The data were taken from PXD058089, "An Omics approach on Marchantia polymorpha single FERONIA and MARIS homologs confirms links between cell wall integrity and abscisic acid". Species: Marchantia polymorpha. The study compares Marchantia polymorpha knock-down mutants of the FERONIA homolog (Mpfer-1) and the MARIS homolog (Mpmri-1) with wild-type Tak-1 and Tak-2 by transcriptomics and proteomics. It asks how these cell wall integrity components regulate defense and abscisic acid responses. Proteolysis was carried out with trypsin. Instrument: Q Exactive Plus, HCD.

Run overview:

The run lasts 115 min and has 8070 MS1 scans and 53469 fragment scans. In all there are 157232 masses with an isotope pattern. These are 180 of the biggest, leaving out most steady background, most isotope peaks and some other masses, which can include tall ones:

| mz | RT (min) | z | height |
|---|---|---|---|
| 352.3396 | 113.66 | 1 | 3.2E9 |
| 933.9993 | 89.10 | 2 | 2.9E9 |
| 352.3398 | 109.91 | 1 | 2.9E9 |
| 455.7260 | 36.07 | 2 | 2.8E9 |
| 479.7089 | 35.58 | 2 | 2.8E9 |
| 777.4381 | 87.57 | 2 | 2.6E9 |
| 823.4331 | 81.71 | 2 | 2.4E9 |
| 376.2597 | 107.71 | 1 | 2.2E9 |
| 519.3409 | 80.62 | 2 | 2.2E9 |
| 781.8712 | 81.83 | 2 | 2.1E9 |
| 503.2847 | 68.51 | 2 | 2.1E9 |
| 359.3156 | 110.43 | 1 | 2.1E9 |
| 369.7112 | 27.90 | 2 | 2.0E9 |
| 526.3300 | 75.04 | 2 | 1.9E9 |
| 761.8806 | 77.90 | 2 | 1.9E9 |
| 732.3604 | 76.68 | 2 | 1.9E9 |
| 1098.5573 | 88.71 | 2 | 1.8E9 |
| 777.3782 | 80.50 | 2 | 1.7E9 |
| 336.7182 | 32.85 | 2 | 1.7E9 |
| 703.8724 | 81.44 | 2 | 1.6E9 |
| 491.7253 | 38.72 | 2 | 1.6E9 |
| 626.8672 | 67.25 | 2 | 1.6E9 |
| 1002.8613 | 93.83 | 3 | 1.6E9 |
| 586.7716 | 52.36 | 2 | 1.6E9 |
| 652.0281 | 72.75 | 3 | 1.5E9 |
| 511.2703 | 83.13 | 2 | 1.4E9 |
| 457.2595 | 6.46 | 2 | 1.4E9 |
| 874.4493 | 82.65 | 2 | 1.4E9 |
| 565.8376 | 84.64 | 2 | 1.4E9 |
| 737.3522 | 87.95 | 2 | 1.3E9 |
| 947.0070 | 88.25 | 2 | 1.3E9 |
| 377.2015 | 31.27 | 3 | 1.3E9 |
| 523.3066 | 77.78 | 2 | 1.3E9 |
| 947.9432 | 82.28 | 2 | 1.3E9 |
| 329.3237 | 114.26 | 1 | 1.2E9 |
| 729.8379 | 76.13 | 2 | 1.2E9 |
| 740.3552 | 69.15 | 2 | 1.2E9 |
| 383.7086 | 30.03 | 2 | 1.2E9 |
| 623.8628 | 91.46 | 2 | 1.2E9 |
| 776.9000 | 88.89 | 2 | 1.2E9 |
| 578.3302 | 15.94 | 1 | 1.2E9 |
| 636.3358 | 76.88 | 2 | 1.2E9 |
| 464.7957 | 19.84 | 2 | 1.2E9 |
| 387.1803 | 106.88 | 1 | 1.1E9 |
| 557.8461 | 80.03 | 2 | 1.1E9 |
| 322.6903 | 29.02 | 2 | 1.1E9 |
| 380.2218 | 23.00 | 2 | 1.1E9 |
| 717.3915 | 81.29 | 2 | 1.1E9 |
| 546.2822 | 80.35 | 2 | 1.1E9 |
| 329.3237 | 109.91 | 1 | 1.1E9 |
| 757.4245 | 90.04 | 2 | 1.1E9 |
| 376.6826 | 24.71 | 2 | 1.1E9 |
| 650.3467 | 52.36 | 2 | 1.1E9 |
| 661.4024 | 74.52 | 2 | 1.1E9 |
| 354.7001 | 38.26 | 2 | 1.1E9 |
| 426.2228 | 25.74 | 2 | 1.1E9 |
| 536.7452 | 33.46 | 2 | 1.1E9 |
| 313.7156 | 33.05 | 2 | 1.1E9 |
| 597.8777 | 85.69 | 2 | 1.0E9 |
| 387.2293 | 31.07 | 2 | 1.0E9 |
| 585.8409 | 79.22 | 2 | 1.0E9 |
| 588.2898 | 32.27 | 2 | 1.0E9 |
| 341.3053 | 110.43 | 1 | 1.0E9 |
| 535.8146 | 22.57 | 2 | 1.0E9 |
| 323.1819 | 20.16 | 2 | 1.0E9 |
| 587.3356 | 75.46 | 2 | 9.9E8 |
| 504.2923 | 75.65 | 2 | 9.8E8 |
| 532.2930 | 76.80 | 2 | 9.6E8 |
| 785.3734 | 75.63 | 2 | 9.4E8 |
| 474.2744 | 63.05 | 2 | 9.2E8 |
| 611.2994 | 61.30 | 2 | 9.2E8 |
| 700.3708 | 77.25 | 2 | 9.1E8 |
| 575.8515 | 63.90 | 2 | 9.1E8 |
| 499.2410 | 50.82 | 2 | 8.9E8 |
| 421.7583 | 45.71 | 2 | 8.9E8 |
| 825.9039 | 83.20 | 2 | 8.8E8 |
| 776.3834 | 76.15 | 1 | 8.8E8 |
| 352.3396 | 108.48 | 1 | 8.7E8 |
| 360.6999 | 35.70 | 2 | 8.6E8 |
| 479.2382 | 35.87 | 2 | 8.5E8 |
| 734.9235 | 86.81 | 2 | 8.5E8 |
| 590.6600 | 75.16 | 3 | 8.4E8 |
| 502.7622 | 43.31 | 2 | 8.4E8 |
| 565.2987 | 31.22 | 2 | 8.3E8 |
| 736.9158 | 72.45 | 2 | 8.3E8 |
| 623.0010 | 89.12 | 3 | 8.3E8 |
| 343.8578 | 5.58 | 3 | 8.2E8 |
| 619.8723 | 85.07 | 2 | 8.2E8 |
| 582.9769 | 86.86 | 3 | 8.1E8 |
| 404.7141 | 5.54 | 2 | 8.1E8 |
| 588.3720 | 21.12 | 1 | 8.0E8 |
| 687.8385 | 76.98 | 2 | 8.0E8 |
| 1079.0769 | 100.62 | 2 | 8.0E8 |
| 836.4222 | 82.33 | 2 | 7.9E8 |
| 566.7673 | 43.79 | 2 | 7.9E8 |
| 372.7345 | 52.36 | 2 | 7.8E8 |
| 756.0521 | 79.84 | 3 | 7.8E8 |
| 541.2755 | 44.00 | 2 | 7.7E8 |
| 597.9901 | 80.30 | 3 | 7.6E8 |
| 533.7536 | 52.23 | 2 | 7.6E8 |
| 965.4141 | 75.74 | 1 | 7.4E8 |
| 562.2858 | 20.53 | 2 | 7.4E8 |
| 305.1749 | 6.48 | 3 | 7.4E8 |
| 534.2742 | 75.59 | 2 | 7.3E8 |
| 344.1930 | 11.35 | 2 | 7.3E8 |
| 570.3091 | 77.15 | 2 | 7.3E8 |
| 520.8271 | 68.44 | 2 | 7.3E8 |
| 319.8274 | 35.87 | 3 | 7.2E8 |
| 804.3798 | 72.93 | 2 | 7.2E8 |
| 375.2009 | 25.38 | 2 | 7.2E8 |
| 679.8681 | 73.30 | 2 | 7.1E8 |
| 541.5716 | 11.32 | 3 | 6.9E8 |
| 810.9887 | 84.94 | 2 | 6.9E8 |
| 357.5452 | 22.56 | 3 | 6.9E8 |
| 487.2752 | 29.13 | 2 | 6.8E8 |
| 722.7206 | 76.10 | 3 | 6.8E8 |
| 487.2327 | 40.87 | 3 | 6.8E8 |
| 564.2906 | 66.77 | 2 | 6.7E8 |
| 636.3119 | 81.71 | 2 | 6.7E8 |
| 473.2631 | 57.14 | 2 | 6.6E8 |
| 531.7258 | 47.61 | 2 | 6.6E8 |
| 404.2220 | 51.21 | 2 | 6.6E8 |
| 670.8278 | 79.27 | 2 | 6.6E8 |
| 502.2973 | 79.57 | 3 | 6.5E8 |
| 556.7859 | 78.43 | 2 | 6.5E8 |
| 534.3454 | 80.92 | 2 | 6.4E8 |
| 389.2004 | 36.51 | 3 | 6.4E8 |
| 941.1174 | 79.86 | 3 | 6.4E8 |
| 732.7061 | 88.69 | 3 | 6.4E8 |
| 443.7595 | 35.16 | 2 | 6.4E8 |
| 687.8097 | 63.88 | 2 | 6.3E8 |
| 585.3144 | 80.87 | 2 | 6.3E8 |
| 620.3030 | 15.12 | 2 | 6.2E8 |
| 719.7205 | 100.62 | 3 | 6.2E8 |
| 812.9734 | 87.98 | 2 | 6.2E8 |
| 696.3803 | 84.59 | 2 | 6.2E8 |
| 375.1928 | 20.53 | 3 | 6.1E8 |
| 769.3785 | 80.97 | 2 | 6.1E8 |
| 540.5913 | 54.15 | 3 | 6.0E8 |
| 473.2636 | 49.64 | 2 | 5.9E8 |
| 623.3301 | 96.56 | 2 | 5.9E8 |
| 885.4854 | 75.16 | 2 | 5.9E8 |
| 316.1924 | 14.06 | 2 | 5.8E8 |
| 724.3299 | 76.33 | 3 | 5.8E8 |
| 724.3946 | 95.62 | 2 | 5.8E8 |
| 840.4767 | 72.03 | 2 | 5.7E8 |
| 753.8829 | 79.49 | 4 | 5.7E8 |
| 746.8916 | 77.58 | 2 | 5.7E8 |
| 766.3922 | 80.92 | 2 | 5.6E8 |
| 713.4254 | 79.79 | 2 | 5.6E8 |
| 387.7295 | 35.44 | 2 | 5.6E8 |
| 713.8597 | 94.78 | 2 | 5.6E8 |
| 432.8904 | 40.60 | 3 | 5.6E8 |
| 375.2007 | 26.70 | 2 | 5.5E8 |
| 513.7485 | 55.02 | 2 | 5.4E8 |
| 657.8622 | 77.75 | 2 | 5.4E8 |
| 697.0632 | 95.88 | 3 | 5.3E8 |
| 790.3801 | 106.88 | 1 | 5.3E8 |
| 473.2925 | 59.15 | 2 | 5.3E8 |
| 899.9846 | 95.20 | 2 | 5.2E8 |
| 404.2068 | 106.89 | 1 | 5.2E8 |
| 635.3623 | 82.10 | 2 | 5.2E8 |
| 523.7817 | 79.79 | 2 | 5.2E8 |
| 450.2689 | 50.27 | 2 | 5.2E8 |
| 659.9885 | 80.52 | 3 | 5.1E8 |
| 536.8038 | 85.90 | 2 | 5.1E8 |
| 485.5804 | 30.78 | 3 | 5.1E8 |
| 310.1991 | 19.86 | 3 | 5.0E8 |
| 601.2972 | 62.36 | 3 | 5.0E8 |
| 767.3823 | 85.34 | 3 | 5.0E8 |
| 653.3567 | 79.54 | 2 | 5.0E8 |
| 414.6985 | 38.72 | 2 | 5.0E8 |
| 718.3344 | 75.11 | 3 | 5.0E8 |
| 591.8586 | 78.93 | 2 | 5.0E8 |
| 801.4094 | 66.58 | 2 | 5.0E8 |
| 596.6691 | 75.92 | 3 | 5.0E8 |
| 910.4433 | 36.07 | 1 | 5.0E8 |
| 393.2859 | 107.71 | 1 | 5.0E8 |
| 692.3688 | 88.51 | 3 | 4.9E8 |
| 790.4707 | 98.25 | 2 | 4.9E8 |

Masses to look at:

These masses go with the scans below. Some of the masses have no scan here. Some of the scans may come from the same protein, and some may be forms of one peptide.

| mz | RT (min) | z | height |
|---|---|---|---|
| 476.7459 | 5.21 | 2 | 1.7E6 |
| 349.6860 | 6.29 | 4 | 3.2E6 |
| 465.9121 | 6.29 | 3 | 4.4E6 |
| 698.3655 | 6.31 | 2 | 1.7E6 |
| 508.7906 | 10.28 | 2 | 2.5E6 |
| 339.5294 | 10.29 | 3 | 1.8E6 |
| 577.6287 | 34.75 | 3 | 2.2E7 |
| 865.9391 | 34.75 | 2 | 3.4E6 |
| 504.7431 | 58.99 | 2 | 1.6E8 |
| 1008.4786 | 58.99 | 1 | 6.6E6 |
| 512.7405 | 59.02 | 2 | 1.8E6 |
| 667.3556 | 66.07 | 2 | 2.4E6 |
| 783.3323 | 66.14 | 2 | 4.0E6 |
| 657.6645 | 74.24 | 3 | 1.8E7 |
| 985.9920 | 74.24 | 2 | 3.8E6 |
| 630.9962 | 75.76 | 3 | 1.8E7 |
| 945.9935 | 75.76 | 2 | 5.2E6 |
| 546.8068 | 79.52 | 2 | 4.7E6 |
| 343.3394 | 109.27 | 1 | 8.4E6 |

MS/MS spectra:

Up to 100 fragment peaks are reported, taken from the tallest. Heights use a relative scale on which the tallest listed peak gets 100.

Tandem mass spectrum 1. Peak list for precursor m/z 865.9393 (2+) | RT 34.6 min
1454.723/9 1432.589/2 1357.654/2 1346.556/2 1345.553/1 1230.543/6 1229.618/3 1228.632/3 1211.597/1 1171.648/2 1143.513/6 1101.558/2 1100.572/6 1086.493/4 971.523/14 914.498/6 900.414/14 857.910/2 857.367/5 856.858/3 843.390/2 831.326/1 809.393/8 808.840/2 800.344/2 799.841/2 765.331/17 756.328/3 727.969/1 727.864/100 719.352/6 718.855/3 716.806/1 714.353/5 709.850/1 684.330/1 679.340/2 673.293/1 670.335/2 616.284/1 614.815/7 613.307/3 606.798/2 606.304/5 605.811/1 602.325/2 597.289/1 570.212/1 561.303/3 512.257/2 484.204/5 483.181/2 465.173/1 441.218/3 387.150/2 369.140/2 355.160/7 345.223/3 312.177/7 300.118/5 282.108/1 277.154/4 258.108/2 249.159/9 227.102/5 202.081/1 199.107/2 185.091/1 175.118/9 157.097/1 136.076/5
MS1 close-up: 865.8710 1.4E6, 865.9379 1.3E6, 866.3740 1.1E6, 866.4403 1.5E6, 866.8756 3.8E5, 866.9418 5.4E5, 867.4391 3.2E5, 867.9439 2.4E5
Annotation: 136.08 Y immonium, 157.10 int PS-CO, 175.12 y1, 185.09 int PS, 199.11 int PE-CO, 227.10 int PE, 249.16 a2, 258.11 int EQ, 277.15 b2, 345.22 y3, 355.16 int PEQ, 369.14 int EQE-H2O, 387.15 int EQE, 484.20 int PEQE, 602.33 y5, 605.81 y11-H2O²⁺, 606.30 y11-NH3²⁺, 614.82 y11²⁺, 670.34 y12-H2O²⁺, 679.34 y12²⁺, 718.86 y13-H2O²⁺, 719.35 y13-NH3²⁺, 727.86 y13²⁺, 800.34 b7-NH3, 809.39 y14²⁺, 914.50 y8, 971.52 y9, 1100.57 y10, 1211.60 y11-NH3, 1228.63 y11, 1357.65 y12, 1454.72 y13
Peptide call: LYPEQEGPSKQEAVR
Match probability: 99%
Alternative assignments: -
Source protein: ABC transporter domain-containing protein (AXG93_4343s1270, A0A176VU79)
Probable second peptide in the scan: GGSPSDSGWGETTAEHR (2+, m/z 865.87): 202.08 b3, 312.18 y2, 441.22 y3, 512.26 y4, 613.31 y5, 714.35 y6, 831.33 b9, 843.39 y7, 900.41 y8, 1086.49 y9, 1143.51 y10, 1230.54 y11

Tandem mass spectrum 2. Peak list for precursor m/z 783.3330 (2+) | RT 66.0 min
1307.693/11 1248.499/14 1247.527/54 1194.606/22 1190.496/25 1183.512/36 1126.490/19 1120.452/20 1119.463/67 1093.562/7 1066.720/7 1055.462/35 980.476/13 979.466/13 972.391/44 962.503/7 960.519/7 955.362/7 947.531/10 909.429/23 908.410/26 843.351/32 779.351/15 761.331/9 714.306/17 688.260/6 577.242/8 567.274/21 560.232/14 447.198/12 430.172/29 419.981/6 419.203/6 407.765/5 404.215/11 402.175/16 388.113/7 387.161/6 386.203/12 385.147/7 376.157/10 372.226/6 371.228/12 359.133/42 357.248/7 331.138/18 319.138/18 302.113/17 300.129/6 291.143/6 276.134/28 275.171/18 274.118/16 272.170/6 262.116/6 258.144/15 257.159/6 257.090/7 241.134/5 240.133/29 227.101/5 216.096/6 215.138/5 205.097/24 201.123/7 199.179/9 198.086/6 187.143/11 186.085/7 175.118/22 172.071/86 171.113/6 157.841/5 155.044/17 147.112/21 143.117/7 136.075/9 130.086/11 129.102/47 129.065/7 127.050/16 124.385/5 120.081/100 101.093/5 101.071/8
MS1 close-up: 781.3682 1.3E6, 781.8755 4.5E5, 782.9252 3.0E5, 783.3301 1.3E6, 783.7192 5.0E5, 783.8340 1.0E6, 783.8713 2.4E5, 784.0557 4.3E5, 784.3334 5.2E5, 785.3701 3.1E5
Annotation: 101.07 Q immonium, 120.08 F immonium, 129.07 int GA, 129.10 y1-H2O, 130.09 y1-NH3, 136.08 Y immonium, 147.11 y1, 155.04 b2-NH3, 172.07 b2, 205.10 int FG, 257.16 y2-H2O, 258.14 y2-NH3, 262.12 int NF, 275.17 y2, 276.13 int FGA, 291.14 a3, 302.11 b3-NH3, 319.14 b3, 359.13 b4-NH3, 376.16 b4, 386.20 y3-H2O, 404.22 y3, 419.20 a5, 430.17 b5-NH3, 447.20 b5, 560.23 y8²⁺, 567.27 y4, 577.24 b6-NH3, 714.31 y5, 779.35 y6-CH4SO, 843.35 y6, 955.36 y7-NH3, 972.39 y7, 1055.46 y8-CH4SO, 1119.46 y8, 1190.50 y9, 1247.53 y10
Peptide call: GNFGAFEEM(+15.99)YEQK
Match probability: 99%
Alternative assignments: -
Source protein: ABC transporter domain-containing protein (AXG93_4343s1270, A0A176VU79)

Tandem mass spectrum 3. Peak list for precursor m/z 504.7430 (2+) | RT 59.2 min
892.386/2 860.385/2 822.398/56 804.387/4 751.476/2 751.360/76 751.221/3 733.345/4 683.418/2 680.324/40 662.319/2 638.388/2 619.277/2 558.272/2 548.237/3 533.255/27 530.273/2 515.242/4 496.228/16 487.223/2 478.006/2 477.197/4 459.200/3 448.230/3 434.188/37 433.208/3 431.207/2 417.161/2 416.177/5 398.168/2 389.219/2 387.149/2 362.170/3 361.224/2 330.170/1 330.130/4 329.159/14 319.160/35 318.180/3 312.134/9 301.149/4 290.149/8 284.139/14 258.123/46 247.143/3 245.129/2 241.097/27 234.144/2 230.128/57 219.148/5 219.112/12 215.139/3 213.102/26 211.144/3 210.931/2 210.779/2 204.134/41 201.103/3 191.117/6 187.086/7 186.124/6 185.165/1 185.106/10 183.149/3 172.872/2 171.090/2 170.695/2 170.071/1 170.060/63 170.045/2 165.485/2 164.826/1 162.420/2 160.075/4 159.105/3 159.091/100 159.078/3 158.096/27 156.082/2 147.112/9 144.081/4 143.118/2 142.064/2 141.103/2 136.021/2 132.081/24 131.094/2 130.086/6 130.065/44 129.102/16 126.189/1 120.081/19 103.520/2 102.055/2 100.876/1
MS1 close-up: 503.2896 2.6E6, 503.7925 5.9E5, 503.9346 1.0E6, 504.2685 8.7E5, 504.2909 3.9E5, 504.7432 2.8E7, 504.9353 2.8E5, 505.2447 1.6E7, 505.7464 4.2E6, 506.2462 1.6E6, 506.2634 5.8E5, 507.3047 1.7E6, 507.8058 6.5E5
Annotation: 120.08 F immonium, 129.10 y1-H2O, 130.09 y1-NH3, 147.11 y1, 159.09 W immonium, 186.12 y2-H2O, 191.12 int AF-CO, 204.13 y2, 219.11 int AF, 219.15 int FV-CO, 230.13 a2, 247.14 int FV, 258.12 b2, 290.15 int AAF, 301.15 y3-H2O, 318.18 int AFV, 319.16 y3, 329.16 b3, 330.13 int VDD, 362.17 int FVD, 387.15 int VDDG, 389.22 int AAFV, 416.18 y4-H2O, 417.16 y4-NH3, 433.21 int AFVD, 434.19 y4, 477.20 int FVDD, 496.23 precursor-NH3²⁺, 515.24 y5-H2O, 533.26 y5, 662.32 y6-H2O, 680.32 y6, 733.35 y7-H2O, 751.36 y7, 804.39 y8-H2O, 822.40 y8
Peptide call: WAAFVDDGK
Match probability: 99%
Alternative assignments: -
Source protein: Glutaredoxin-dependent peroxiredoxin (AXG93_3217s1600, A0A176VXN0)

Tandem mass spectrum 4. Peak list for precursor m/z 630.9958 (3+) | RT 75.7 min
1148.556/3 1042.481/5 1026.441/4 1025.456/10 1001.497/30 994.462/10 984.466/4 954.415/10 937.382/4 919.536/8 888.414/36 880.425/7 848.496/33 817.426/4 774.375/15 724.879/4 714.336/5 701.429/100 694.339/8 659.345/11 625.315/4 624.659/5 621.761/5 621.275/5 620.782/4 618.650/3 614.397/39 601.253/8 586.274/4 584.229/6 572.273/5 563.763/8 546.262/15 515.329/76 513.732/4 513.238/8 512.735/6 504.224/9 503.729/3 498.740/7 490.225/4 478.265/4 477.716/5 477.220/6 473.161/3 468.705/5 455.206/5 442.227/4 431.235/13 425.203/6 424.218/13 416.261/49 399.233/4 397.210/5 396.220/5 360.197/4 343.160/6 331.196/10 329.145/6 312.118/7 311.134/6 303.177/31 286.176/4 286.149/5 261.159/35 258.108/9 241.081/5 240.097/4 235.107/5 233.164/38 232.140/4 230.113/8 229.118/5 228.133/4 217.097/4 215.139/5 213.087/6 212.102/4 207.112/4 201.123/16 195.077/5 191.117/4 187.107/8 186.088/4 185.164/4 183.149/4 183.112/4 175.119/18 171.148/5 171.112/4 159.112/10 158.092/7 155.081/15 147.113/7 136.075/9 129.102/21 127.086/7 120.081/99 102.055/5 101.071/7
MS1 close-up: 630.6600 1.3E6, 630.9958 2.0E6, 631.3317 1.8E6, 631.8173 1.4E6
Annotation: 101.07 a1, 102.06 E immonium, 120.08 F immonium, 158.09 y1-NH3, 159.11 int SV-CO, 171.11 int IG, 175.12 y1, 186.09 int NA, 187.11 int SV, 207.11 int FS-CO, 217.10 int FS-H2O, 230.11 a2, 235.11 int FS, 240.10 b2-H2O, 241.08 b2-NH3, 258.11 b2, 286.15 y3-NH3, 286.18 int SVV, 303.18 y3, 311.13 b3-H2O, 312.12 b3-NH3, 329.15 b3, 399.23 y4-NH3, 416.26 y4, 424.22 b4-H2O, 425.20 b4-NH3, 442.23 b4, 477.22 b9-H2O²⁺, 477.72 b9-NH3²⁺, 512.74 b10-H2O²⁺, 513.24 b10-H2O²⁺ isotope, 515.33 y5, 586.27 b11-H2O²⁺, 614.40 y6, 624.66 precursor-H2O³⁺, 701.43 y7, 724.88 y14²⁺, 848.50 y8, 919.54 y9, 954.42 b9-NH3, 1025.46 b10-NH3, 1042.48 b10
Peptide call: QEALKDDGNAFSVVIGAR selected as M+1
Match probability: 99%
Alternative assignments: -
Source protein: ABC transporter domain-containing protein (AXG93_4343s1270, A0A176VU79)

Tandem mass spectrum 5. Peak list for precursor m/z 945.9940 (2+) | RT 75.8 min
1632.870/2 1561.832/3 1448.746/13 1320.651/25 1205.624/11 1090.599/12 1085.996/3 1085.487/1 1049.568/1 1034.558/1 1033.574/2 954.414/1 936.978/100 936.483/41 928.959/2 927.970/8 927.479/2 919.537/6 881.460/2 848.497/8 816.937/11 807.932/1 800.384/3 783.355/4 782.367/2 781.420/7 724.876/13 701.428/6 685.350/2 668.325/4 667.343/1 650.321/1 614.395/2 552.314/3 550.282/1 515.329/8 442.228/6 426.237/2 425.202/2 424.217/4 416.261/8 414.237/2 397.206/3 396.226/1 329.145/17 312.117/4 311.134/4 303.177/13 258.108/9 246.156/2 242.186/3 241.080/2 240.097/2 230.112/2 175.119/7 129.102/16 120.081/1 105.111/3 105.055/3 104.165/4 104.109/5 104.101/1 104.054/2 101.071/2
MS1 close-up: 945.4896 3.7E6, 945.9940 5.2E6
Annotation: 101.07 a1, 120.08 F immonium, 175.12 y1, 230.11 a2, 240.10 b2-H2O, 241.08 b2-NH3, 242.19 int LK, 246.16 y2, 258.11 b2, 303.18 y3, 311.13 b3-H2O, 312.12 b3-NH3, 329.15 b3, 414.24 a4, 416.26 y4, 424.22 b4-H2O, 425.20 b4-NH3, 442.23 b4, 515.33 y5, 552.31 b5-H2O, 614.40 y6, 667.34 b6-H2O, 668.33 b6-NH3, 685.35 b6, 701.43 y7, 724.88 y14²⁺, 781.42 y15²⁺, 782.37 b7-H2O, 783.36 b7-NH3, 800.38 b7, 807.93 y16-H2O²⁺, 816.94 y16²⁺, 848.50 y8, 881.46 y17²⁺, 919.54 y9, 936.48 precursor-H2O²⁺, 936.98 precursor-NH3²⁺, 954.41 b9-NH3, 1033.57 y10, 1090.60 y11, 1205.62 y12, 1320.65 y13, 1448.75 y14, 1561.83 y15, 1632.87 y16
Peptide call: QEALKDDGNAFSVVIGAR selected as M+1
Match probability: 99%
Alternative assignments: -
Source protein: ABC transporter domain-containing protein (AXG93_4343s1270, A0A176VU79)

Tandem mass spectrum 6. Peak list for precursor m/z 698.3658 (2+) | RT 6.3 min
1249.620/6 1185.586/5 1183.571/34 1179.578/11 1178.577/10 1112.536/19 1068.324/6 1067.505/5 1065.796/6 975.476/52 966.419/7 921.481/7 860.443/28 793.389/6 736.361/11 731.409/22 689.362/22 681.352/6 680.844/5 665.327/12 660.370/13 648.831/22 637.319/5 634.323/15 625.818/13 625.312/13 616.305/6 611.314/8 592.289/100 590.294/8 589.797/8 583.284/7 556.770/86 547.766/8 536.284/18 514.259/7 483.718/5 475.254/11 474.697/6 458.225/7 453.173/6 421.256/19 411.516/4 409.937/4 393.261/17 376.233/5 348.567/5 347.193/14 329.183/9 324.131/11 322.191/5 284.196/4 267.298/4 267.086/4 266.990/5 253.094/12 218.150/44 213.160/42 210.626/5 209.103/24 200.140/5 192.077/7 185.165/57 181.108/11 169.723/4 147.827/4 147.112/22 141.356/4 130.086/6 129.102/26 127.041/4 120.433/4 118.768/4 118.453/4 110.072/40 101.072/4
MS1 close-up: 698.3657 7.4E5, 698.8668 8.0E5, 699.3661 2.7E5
Annotation: 101.07 Q immonium, 110.07 H immonium, 129.10 y1-H2O, 130.09 y1-NH3, 147.11 y1, 181.11 int AH-CO, 185.17 a2, 200.14 y2-H2O, 209.10 int AH, 213.16 b2, 218.15 y2, 253.09 int HD, 284.20 b3, 324.13 int AHD, 329.18 y3-H2O, 347.19 y3, 393.26 a4, 421.26 b4, 453.17 int AHDE, 458.23 y4-NH3, 475.25 y4, 536.28 b5, 547.77 y10-H2O²⁺, 556.77 y10²⁺, 583.28 y11-H2O²⁺, 589.80 b11²⁺, 590.29 b11²⁺ isotope, 592.29 y11²⁺, 616.31 b12-H2O²⁺, 625.31 b12²⁺, 625.82 b12²⁺ isotope, 648.83 y12²⁺, 660.37 y6, 665.33 b6, 689.36 precursor-H2O²⁺, 731.41 y7, 736.36 b7, 793.39 b8, 860.44 y8, 921.48 b9, 975.48 y9, 1112.54 y10, 1178.58 b11, 1179.58 b11 isotope, 1183.57 y11, 1249.62 b12
Peptide call: VIAHDEAGKQEAK
Match probability: 99%
Alternative assignments: -
Source protein: Uncharacterized protein (AXG93_3810s1100, A0A176VE94)

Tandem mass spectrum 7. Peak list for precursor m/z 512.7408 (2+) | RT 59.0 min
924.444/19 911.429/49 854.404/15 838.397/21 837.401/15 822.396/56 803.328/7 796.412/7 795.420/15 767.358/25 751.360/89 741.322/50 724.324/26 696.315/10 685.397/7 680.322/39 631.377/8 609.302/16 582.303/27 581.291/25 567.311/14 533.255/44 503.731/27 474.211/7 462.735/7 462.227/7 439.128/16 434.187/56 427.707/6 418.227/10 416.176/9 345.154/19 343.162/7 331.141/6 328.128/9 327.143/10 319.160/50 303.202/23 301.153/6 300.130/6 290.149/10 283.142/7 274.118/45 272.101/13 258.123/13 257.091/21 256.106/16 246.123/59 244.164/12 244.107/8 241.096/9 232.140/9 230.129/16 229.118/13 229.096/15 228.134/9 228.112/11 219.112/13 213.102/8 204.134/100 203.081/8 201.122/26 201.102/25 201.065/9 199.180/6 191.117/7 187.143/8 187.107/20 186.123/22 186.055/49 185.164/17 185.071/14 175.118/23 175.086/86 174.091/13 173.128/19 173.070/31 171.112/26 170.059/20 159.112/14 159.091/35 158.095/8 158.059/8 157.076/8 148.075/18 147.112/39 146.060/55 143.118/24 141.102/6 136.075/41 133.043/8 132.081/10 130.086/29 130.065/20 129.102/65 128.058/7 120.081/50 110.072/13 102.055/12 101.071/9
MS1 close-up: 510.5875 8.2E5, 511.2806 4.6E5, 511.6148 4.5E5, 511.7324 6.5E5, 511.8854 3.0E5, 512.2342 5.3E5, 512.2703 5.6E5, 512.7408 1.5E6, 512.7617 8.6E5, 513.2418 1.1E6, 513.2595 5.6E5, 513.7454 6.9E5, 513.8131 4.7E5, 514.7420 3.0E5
Compared with scan 3, the neutral mass is about 16.00 Da heavier. Recurring here: scan 3's y1, y2, y3, y4, y5, y6, y7 and y8. Shifted by that mass: that scan's b2 to 274.12, b3 to 345.15.
Annotation: 120.08 F immonium, 129.10 y1-H2O, 130.09 y1-NH3, 147.11 y1, 159.09 W immonium, 175.09 a1, 186.12 y2-H2O, 187.11 y2-NH3, 191.12 int AF-CO, 204.13 y2, 219.11 int AF, 246.12 a2, 256.11 b2-H2O, 258.12 y5-H2O²⁺, 274.12 b2, 290.15 int AAF, 301.15 y3-H2O, 319.16 y3, 327.14 b3-H2O, 345.15 b3, 416.18 y4-H2O, 434.19 y4, 474.21 b4-H2O, 503.73 precursor-H2O²⁺, 533.26 y5, 680.32 y6, 751.36 y7, 803.33 b7-H2O, 822.40 y8
Peptide call: W(+15.99)AAFVDDGK
Match probability: 75%
Alternative assignments: none of these - 25%
Source protein: Glutaredoxin-dependent peroxiredoxin (AXG93_3217s1600, A0A176VXN0), if the peptide is right

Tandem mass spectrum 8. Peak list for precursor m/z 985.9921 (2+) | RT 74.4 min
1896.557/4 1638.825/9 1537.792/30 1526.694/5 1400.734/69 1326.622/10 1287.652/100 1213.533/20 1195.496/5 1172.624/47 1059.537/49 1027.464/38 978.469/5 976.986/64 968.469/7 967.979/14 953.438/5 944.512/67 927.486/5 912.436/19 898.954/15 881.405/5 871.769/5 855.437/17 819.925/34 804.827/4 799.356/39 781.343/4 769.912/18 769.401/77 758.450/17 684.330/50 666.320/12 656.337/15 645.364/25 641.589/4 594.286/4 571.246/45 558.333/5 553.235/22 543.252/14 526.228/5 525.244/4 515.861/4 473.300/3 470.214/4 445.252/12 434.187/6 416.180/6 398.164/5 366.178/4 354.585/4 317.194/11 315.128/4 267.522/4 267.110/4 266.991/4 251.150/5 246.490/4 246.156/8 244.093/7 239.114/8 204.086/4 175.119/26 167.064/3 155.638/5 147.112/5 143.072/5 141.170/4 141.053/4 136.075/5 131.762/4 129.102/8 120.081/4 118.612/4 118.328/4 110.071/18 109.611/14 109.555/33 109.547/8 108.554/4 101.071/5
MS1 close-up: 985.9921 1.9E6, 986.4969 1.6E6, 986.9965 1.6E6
Annotation: 101.07 Q immonium, 110.07 H immonium, 175.12 y1, 239.11 int TH, 244.09 b3-H2O, 246.16 y2, 251.15 int HL, 315.13 b4-H2O, 317.19 y3, 366.18 int HLD, 416.18 b5-H2O, 434.19 b5, 445.25 y4, 543.25 a6, 553.24 b6-H2O, 558.33 y5, 571.25 b6, 645.36 y6, 656.34 a7, 666.32 b7-H2O, 684.33 b7, 758.45 y7, 769.40 y14²⁺, 781.34 b8-H2O, 799.36 b8, 819.93 y15²⁺, 855.44 y16²⁺, 912.44 b9, 927.49 y9-NH3, 944.51 y9, 976.99 precursor-H2O²⁺, 1027.46 b10, 1059.54 y10, 1172.62 y11, 1213.53 b12, 1287.65 y12, 1326.62 b13, 1400.73 y13, 1537.79 y14
Peptide call: SSSATHLDLDGEISLQAAR
Match probability: 99%
Alternative assignments: -
Source protein: Glutaredoxin-dependent peroxiredoxin (AXG93_3217s1600, A0A176VXN0)

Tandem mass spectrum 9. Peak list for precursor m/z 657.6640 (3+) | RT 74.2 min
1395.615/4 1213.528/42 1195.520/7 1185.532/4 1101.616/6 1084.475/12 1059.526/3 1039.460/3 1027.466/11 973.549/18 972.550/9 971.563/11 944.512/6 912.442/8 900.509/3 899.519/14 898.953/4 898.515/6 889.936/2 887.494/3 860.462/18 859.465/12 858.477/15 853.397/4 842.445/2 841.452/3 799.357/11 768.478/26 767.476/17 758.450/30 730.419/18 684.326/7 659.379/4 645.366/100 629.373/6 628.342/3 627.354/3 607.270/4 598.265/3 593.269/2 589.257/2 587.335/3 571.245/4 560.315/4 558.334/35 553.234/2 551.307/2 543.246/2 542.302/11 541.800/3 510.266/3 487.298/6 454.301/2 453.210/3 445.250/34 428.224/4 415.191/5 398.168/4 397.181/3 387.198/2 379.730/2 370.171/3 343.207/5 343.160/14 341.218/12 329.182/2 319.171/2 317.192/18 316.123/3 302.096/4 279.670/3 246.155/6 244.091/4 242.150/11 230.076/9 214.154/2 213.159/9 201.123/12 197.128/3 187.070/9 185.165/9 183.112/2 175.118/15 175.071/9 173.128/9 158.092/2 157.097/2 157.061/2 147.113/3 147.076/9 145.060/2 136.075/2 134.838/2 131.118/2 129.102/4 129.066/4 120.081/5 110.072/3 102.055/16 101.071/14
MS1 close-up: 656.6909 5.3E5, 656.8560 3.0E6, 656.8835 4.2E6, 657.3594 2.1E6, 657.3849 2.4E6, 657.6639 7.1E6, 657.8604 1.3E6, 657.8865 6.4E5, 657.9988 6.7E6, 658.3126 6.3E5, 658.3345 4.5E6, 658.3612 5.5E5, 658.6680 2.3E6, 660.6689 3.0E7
The same neutral mass as scan 8, at another charge and at about the same time. Recurring here: that scan's y1, y2, y3, y4, y5, y6, y7 and y9.
Annotation: 101.07 Q immonium, 102.06 E immonium, 110.07 H immonium, 147.08 a2, 157.06 b2-H2O, 158.09 y1-NH3, 173.13 int IS-CO, 175.07 b2, 175.12 y1, 183.11 int IS-H2O, 187.07 int GE, 201.12 int IS, 214.15 int LQ-CO, 242.15 int LQ, 244.09 b3-H2O, 246.16 y2, 279.67 y5²⁺, 302.10 int DGE, 317.19 y3, 329.18 int SLQ, 379.73 y7²⁺, 397.18 int SATH, 428.22 y4-NH3, 445.25 y4, 543.25 a6, 553.23 b6-H2O, 558.33 y5, 571.25 b6, 598.27 b12-H2O²⁺, 607.27 b12²⁺, 627.35 y6-H2O, 628.34 y6-NH3, 645.37 y6, 684.33 b7, 758.45 y7, 799.36 b8, 887.49 y8, 889.94 b18-H2O²⁺, 912.44 b9, 944.51 y9, 1027.47 b10, 1185.53 a12, 1195.52 b12-H2O, 1213.53 b12
Peptide call: SSSATHLDLDGEISLQAAR
Match probability: 99%
Alternative assignments: -
Source protein: Glutaredoxin-dependent peroxiredoxin (AXG93_3217s1600, A0A176VXN0)

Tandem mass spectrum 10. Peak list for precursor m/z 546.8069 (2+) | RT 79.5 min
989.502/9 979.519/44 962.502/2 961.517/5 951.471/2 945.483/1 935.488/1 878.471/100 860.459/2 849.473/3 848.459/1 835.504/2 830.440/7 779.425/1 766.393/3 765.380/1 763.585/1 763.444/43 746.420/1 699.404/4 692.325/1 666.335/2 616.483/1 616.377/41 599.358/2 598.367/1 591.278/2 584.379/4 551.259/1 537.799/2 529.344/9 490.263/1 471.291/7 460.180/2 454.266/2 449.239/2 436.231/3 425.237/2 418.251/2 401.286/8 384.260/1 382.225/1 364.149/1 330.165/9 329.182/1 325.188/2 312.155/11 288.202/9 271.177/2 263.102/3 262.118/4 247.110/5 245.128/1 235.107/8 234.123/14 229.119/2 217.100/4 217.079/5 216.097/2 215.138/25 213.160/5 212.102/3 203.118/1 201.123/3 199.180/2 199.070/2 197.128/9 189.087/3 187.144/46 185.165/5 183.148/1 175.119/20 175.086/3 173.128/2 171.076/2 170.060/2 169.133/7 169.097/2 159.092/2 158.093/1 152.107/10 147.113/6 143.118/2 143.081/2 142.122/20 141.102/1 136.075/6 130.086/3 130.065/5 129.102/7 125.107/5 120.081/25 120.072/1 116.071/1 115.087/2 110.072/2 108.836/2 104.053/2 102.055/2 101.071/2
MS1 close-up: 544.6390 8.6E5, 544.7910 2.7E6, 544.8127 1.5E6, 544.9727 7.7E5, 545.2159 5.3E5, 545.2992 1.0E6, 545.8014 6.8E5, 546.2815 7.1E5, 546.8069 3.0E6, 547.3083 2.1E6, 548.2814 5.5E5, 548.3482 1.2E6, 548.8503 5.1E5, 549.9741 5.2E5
Annotation: 101.07 Q immonium, 120.08 F immonium, 158.09 y1-NH3, 175.12 y1, 187.14 a2, 189.09 int TD-CO, 197.13 b2-H2O, 199.07 int TD-H2O, 215.14 b2, 216.10 int SQ, 217.08 int TD, 235.11 int FS, 263.10 int DF, 271.18 y2-NH3, 288.20 y2, 312.16 b3-H2O, 329.18 int SQI, 330.17 b3, 364.15 int TDF, 382.23 y6²⁺, 384.26 y3-NH3, 401.29 y3, 490.26 y8²⁺, 529.34 y4, 537.80 precursor-H2O²⁺, 598.37 y5-H2O, 616.38 y5, 692.33 b6, 746.42 y6-NH3, 763.44 y6, 860.46 y7-H2O, 878.47 y7, 961.52 y8-H2O, 979.52 y8
Peptide call: LTDFSQILR
Match probability: 99%
Alternative assignments: -
Source protein: AB hydrolase-1 domain-containing protein (Mp_3g24800, A0AAF6B4G8)

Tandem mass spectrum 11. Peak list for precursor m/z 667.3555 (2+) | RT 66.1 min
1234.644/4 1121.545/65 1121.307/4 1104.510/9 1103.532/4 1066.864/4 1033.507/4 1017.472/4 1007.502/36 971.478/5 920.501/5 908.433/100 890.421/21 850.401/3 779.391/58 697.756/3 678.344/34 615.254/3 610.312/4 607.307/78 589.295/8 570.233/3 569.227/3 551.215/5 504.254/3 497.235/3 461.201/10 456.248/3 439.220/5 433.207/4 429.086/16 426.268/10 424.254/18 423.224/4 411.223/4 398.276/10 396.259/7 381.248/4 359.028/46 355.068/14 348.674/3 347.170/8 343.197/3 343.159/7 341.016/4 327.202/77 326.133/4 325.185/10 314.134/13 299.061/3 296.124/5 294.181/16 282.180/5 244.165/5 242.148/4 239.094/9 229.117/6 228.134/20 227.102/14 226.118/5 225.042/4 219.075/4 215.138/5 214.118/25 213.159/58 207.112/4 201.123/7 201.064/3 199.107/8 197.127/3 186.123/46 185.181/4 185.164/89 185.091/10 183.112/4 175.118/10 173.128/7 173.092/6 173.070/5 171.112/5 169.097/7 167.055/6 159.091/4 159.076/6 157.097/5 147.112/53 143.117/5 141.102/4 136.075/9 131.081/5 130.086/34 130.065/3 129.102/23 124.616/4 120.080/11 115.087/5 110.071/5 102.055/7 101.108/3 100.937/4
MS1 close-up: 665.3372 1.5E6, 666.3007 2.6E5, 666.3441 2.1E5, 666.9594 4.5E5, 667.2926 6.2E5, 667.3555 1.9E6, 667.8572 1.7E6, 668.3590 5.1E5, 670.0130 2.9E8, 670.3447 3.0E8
Annotation: 101.11 K immonium, 102.06 E immonium, 120.08 F immonium, 129.10 y1-H2O, 130.09 y1-NH3, 141.10 int AP-CO, 147.11 y1, 157.10 int PS-CO, 169.10 int AP, 173.09 int TA, 185.09 int PS, 185.16 a2, 186.12 int NV-CO, 201.12 int VE-CO, 213.16 b2, 214.12 int NV, 228.13 int LN, 229.12 int VE, 294.18 y2, 296.12 int PSE-H2O, 314.13 int PSE, 327.20 b3, 343.16 int NVE, 398.28 a4, 423.22 y3, 426.27 b4, 461.20 int PSEF, 504.25 y9²⁺, 589.30 y5-H2O, 607.31 y5, 678.34 y6, 779.39 y7, 890.42 y8-H2O, 908.43 y8, 1007.50 y9, 1103.53 y10-H2O, 1104.51 y10-NH3, 1121.55 y10
Peptide call: VLNVETAPSEFK
Match probability: 99%
Alternative assignments: -
Source protein: Glutaredoxin-dependent peroxiredoxin (AXG93_3217s1600, A0A176VXN0)

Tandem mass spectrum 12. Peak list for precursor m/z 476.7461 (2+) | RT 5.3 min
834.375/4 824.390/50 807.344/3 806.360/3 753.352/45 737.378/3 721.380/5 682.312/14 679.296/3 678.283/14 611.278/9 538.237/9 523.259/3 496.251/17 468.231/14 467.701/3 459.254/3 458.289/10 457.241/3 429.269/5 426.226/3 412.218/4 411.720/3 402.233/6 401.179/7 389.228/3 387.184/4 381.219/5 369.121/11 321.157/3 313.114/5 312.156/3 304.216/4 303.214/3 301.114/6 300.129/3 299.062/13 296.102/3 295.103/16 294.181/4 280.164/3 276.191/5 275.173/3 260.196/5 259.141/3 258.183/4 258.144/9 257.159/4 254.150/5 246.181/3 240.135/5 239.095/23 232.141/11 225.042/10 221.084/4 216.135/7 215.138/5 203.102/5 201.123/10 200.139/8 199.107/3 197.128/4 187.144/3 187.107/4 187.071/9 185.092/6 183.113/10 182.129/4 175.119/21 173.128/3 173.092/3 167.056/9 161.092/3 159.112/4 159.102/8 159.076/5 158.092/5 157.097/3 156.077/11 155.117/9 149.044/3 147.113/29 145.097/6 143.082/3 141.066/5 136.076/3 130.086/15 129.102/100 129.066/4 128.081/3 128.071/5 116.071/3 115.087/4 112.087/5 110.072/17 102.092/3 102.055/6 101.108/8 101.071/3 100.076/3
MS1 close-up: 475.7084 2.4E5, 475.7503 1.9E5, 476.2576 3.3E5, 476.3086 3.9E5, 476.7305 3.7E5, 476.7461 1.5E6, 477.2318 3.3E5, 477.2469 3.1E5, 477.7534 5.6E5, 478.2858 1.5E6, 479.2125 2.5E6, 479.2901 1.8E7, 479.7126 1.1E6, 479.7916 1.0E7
Annotation: 101.11 a1, 112.09 R-NH3 immonium, 136.08 Y immonium, 158.09 y1-NH3, 175.12 y1, 182.13 b2-H2O, 183.11 b2-NH3, 200.14 b2, 254.15 b3-NH3, 321.16 y2-NH3, 457.24 b5, 468.23 precursor-NH3²⁺, 496.25 y4, 611.28 y5, 682.31 y6, 753.35 y7, 824.39 y8
Peptide call: KAAADSAYR
Match probability: 99%
Alternative assignments: -
Source protein: Uncharacterized protein (AXG93_3810s1100, A0A176VE94)

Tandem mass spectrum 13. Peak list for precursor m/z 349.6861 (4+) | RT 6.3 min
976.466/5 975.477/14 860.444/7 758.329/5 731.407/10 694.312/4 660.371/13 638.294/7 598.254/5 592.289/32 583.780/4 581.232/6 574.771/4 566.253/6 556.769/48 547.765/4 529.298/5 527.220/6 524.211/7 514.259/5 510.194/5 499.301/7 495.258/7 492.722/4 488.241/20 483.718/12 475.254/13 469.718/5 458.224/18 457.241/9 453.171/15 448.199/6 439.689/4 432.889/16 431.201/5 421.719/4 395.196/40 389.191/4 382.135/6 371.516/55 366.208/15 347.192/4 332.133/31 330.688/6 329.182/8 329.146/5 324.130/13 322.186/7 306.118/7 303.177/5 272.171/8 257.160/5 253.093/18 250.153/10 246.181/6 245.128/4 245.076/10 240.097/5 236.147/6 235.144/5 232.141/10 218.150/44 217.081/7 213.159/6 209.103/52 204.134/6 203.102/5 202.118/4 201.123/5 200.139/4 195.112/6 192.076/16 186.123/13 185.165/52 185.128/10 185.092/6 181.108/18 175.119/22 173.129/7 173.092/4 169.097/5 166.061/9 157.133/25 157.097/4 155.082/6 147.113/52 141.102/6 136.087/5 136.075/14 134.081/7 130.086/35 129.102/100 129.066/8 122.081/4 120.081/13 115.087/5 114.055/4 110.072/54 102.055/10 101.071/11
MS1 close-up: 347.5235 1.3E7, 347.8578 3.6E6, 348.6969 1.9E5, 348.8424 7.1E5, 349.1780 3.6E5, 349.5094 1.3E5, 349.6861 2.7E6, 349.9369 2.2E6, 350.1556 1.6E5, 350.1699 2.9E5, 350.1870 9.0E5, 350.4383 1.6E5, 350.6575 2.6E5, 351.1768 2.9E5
Same neutral mass as scan 6, in a different charge state and at about the same time. Shared peaks include scan 6's y3, y4, y6, y7, y8, y9, y10²⁺ and y11²⁺.
Annotation: 101.07 Q immonium, 102.06 E immonium, 110.07 H immonium, 129.07 int AG, 129.10 y1-H2O, 130.09 y1-NH3, 147.11 y1, 157.13 int IA-CO, 181.11 int AH-CO, 185.13 int IA, 185.17 a2, 186.12 int GK, 200.14 y2-H2O, 201.12 y2-NH3, 209.10 int AH, 213.16 b2, 217.08 int DE-CO, 218.15 y2, 245.08 int DE, 253.09 int HD, 257.16 int KQ, 322.19 int IAH, 324.13 int AHD, 329.15 int QEA, 329.18 y3-H2O, 330.69 y6²⁺, 347.19 y3, 366.21 y7²⁺, 371.52 y10³⁺, 382.14 int HDE, 395.20 y11³⁺, 421.72 y8-H2O²⁺, 432.89 y12³⁺, 453.17 int AHDE, 457.24 y4-H2O, 458.22 y4-NH3, 475.25 y4, 488.24 y9²⁺, 547.77 y10-H2O²⁺, 556.77 y10²⁺, 583.78 y11-NH3²⁺, 592.29 y11²⁺, 660.37 y6, 731.41 y7, 860.44 y8, 975.48 y9
Peptide call: VIAHDEAGKQEAK
Match probability: 99%
Alternative assignments: -
Source protein: Uncharacterized protein (AXG93_3810s1100, A0A176VE94)

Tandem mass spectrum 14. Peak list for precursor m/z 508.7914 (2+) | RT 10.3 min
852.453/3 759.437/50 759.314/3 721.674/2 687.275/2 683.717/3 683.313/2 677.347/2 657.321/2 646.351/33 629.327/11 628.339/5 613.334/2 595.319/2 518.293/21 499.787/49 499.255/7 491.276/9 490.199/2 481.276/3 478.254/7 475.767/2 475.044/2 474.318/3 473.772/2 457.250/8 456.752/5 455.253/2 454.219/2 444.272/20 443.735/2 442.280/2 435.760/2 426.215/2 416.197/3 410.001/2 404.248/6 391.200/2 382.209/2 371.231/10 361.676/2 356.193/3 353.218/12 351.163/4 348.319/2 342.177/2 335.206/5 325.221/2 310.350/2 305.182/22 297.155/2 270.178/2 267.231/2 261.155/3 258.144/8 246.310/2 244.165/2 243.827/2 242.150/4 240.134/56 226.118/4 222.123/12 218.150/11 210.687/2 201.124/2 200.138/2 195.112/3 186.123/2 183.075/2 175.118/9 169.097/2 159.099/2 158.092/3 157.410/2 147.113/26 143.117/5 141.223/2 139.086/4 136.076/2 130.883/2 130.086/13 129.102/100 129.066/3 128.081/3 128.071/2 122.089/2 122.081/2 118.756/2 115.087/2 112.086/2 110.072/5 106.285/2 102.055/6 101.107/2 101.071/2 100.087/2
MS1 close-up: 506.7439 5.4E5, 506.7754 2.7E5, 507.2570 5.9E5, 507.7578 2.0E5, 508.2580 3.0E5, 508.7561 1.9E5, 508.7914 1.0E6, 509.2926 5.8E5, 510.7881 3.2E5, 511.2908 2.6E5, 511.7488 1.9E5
Annotation: 101.07 Q immonium, 101.11 K immonium, 102.06 a1, 129.10 y1-H2O, 130.09 y1-NH3, 147.11 y1, 200.14 y2-H2O, 201.12 y2-NH3, 218.15 y2, 240.13 b2-H2O, 242.15 int IQ, 258.14 b2, 305.18 y3, 342.18 int QNV, 353.22 b3-H2O, 356.19 int IQN, 371.23 b3, 404.25 y4, 435.76 y8-NH3²⁺, 444.27 y8²⁺, 481.28 b4-H2O, 499.79 precursor-H2O²⁺, 518.29 y5, 595.32 b5-H2O, 613.33 b5, 628.34 y6-H2O, 629.33 y6-NH3, 646.35 y6, 759.44 y7, 852.45 b8-H2O
Peptide call: EKIQNVSAK
Match probability: 99%
Alternative assignments: -
Source protein: Uncharacterized protein (AXG93_3810s1100, A0A176VE94)

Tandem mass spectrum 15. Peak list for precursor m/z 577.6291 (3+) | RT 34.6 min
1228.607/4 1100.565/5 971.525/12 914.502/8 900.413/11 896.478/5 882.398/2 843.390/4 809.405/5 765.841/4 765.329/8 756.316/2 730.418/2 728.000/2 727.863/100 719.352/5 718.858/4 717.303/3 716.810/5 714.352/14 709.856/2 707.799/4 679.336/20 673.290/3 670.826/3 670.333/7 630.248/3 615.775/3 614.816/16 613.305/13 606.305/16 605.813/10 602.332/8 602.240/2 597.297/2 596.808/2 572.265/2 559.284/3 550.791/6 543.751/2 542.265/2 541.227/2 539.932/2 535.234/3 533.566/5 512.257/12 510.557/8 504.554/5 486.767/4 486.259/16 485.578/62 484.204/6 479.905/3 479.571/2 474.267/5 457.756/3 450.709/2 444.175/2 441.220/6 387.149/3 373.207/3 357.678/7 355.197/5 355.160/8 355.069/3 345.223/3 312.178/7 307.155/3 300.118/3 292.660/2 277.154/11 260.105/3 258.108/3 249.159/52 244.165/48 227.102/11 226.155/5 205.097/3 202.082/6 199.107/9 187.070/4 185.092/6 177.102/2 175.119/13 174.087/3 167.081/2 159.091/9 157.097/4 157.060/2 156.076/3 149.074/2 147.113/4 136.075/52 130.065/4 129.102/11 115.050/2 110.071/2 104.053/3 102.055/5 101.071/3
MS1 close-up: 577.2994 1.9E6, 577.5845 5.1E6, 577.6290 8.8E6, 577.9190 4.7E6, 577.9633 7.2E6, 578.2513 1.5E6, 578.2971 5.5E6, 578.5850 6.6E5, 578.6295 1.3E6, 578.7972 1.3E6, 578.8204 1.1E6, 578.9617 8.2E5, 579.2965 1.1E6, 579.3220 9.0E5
Same neutral mass as scan 1, at another charge and at about the same time. Recurring here: that scan's y1, y3, y8, y9, y10, y11²⁺, y12²⁺ and y13²⁺.
Annotation: 101.07 Q immonium, 102.06 E immonium, 136.08 Y immonium, 157.10 int PS-CO, 167.08 int PS-H2O, 175.12 y1, 185.09 int PS, 187.07 int EG, 199.11 int PE-CO, 227.10 int PE, 249.16 a2, 258.11 int EQ, 277.15 b2, 292.66 y5-H2O²⁺, 345.22 y3, 355.16 int PEQ, 387.15 int EQE, 444.18 int EQEG, 457.76 y8²⁺, 474.27 y4, 484.20 int PEQE, 485.58 y13³⁺, 539.93 y14³⁺, 541.23 int PEQEG, 550.79 y10²⁺, 605.81 y11-H2O²⁺, 606.31 y11-NH3²⁺, 614.82 y11²⁺, 670.33 y12-H2O²⁺, 670.83 y12-NH3²⁺, 679.34 y12²⁺, 718.86 y13-H2O²⁺, 719.35 y13-NH3²⁺, 727.86 y13²⁺, 730.42 y6, 914.50 y8, 971.53 y9, 1100.57 y10
Peptide call: LYPEQEGPSKQEAVR
Match probability: 99%
Alternative assignments: -
Source protein: ABC transporter domain-containing protein (AXG93_4343s1270, A0A176VU79)
Probable second peptide in the scan: GGSPSDSGWGETTAEHR (3+, m/z 577.58): 115.05 b2, 202.08 b3, 312.18 y2, 441.22 y3, 512.26 y4, 613.31 y5, 714.35 y6, 843.39 y7, 900.41 y8

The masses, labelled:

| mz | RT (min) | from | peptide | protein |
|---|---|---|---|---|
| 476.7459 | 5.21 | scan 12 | KAAADSAYR | Uncharacterized protein (A0A176VE94) |
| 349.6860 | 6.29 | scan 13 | VIAHDEAGKQEAK | Uncharacterized protein (A0A176VE94) |
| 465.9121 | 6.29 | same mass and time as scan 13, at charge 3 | VIAHDEAGKQEAK | Uncharacterized protein (A0A176VE94) |
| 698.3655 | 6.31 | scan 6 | VIAHDEAGKQEAK | Uncharacterized protein (A0A176VE94) |
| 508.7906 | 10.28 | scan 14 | EKIQNVSAK | Uncharacterized protein (A0A176VE94) |
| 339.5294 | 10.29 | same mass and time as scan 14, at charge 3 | EKIQNVSAK | Uncharacterized protein (A0A176VE94) |
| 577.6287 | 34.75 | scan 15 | LYPEQEGPSKQEAVR | ABC transporter domain-containing protein (A0A176VU79) |
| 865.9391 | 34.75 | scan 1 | LYPEQEGPSKQEAVR | ABC transporter domain-containing protein (A0A176VU79) |
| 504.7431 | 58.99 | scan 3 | WAAFVDDGK | Glutaredoxin-dependent peroxiredoxin (A0A176VXN0) |
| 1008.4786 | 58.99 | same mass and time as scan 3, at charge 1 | WAAFVDDGK | Glutaredoxin-dependent peroxiredoxin (A0A176VXN0) |
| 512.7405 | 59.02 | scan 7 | W(+15.99)AAFVDDGK (uncertain) | Glutaredoxin-dependent peroxiredoxin (A0A176VXN0), if the peptide is right |
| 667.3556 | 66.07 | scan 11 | VLNVETAPSEFK | Glutaredoxin-dependent peroxiredoxin (A0A176VXN0) |
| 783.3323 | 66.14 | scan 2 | GNFGAFEEM(+15.99)YEQK | ABC transporter domain-containing protein (A0A176VU79) |
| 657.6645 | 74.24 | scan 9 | SSSATHLDLDGEISLQAAR | Glutaredoxin-dependent peroxiredoxin (A0A176VXN0) |
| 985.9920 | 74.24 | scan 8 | SSSATHLDLDGEISLQAAR | Glutaredoxin-dependent peroxiredoxin (A0A176VXN0) |
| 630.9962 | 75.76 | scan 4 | QEALKDDGNAFSVVIGAR selected as M+1 | ABC transporter domain-containing protein (A0A176VU79) |
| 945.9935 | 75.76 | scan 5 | QEALKDDGNAFSVVIGAR selected as M+1 | ABC transporter domain-containing protein (A0A176VU79) |
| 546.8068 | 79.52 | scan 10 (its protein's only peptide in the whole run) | LTDFSQILR | AB hydrolase-1 domain-containing protein (A0AAF6B4G8) (rests on one peptide) |
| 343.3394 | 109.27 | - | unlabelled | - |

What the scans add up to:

- Scans 1, 2, 4, 5 and 15: 3 peptides of ABC transporter domain-containing protein (AXG93_4343s1270, A0A176VU79). These scans cover residues 138-155, 406-418 and 593-607 of its 725 residues.
- Scans 3, 8, 9 and 11: 3 peptides of Glutaredoxin-dependent peroxiredoxin (AXG93_3217s1600, A0A176VXN0). These scans cover residues 28-46, 192-200 and 203-214 of its 225 residues. Scan 7 may belong here too.
- Scans 6, 12, 13 and 14: 3 peptides of Uncharacterized protein (AXG93_3810s1100, A0A176VE94). These scans cover residues 13-21, 40-52 and 88-96 of its 102 residues.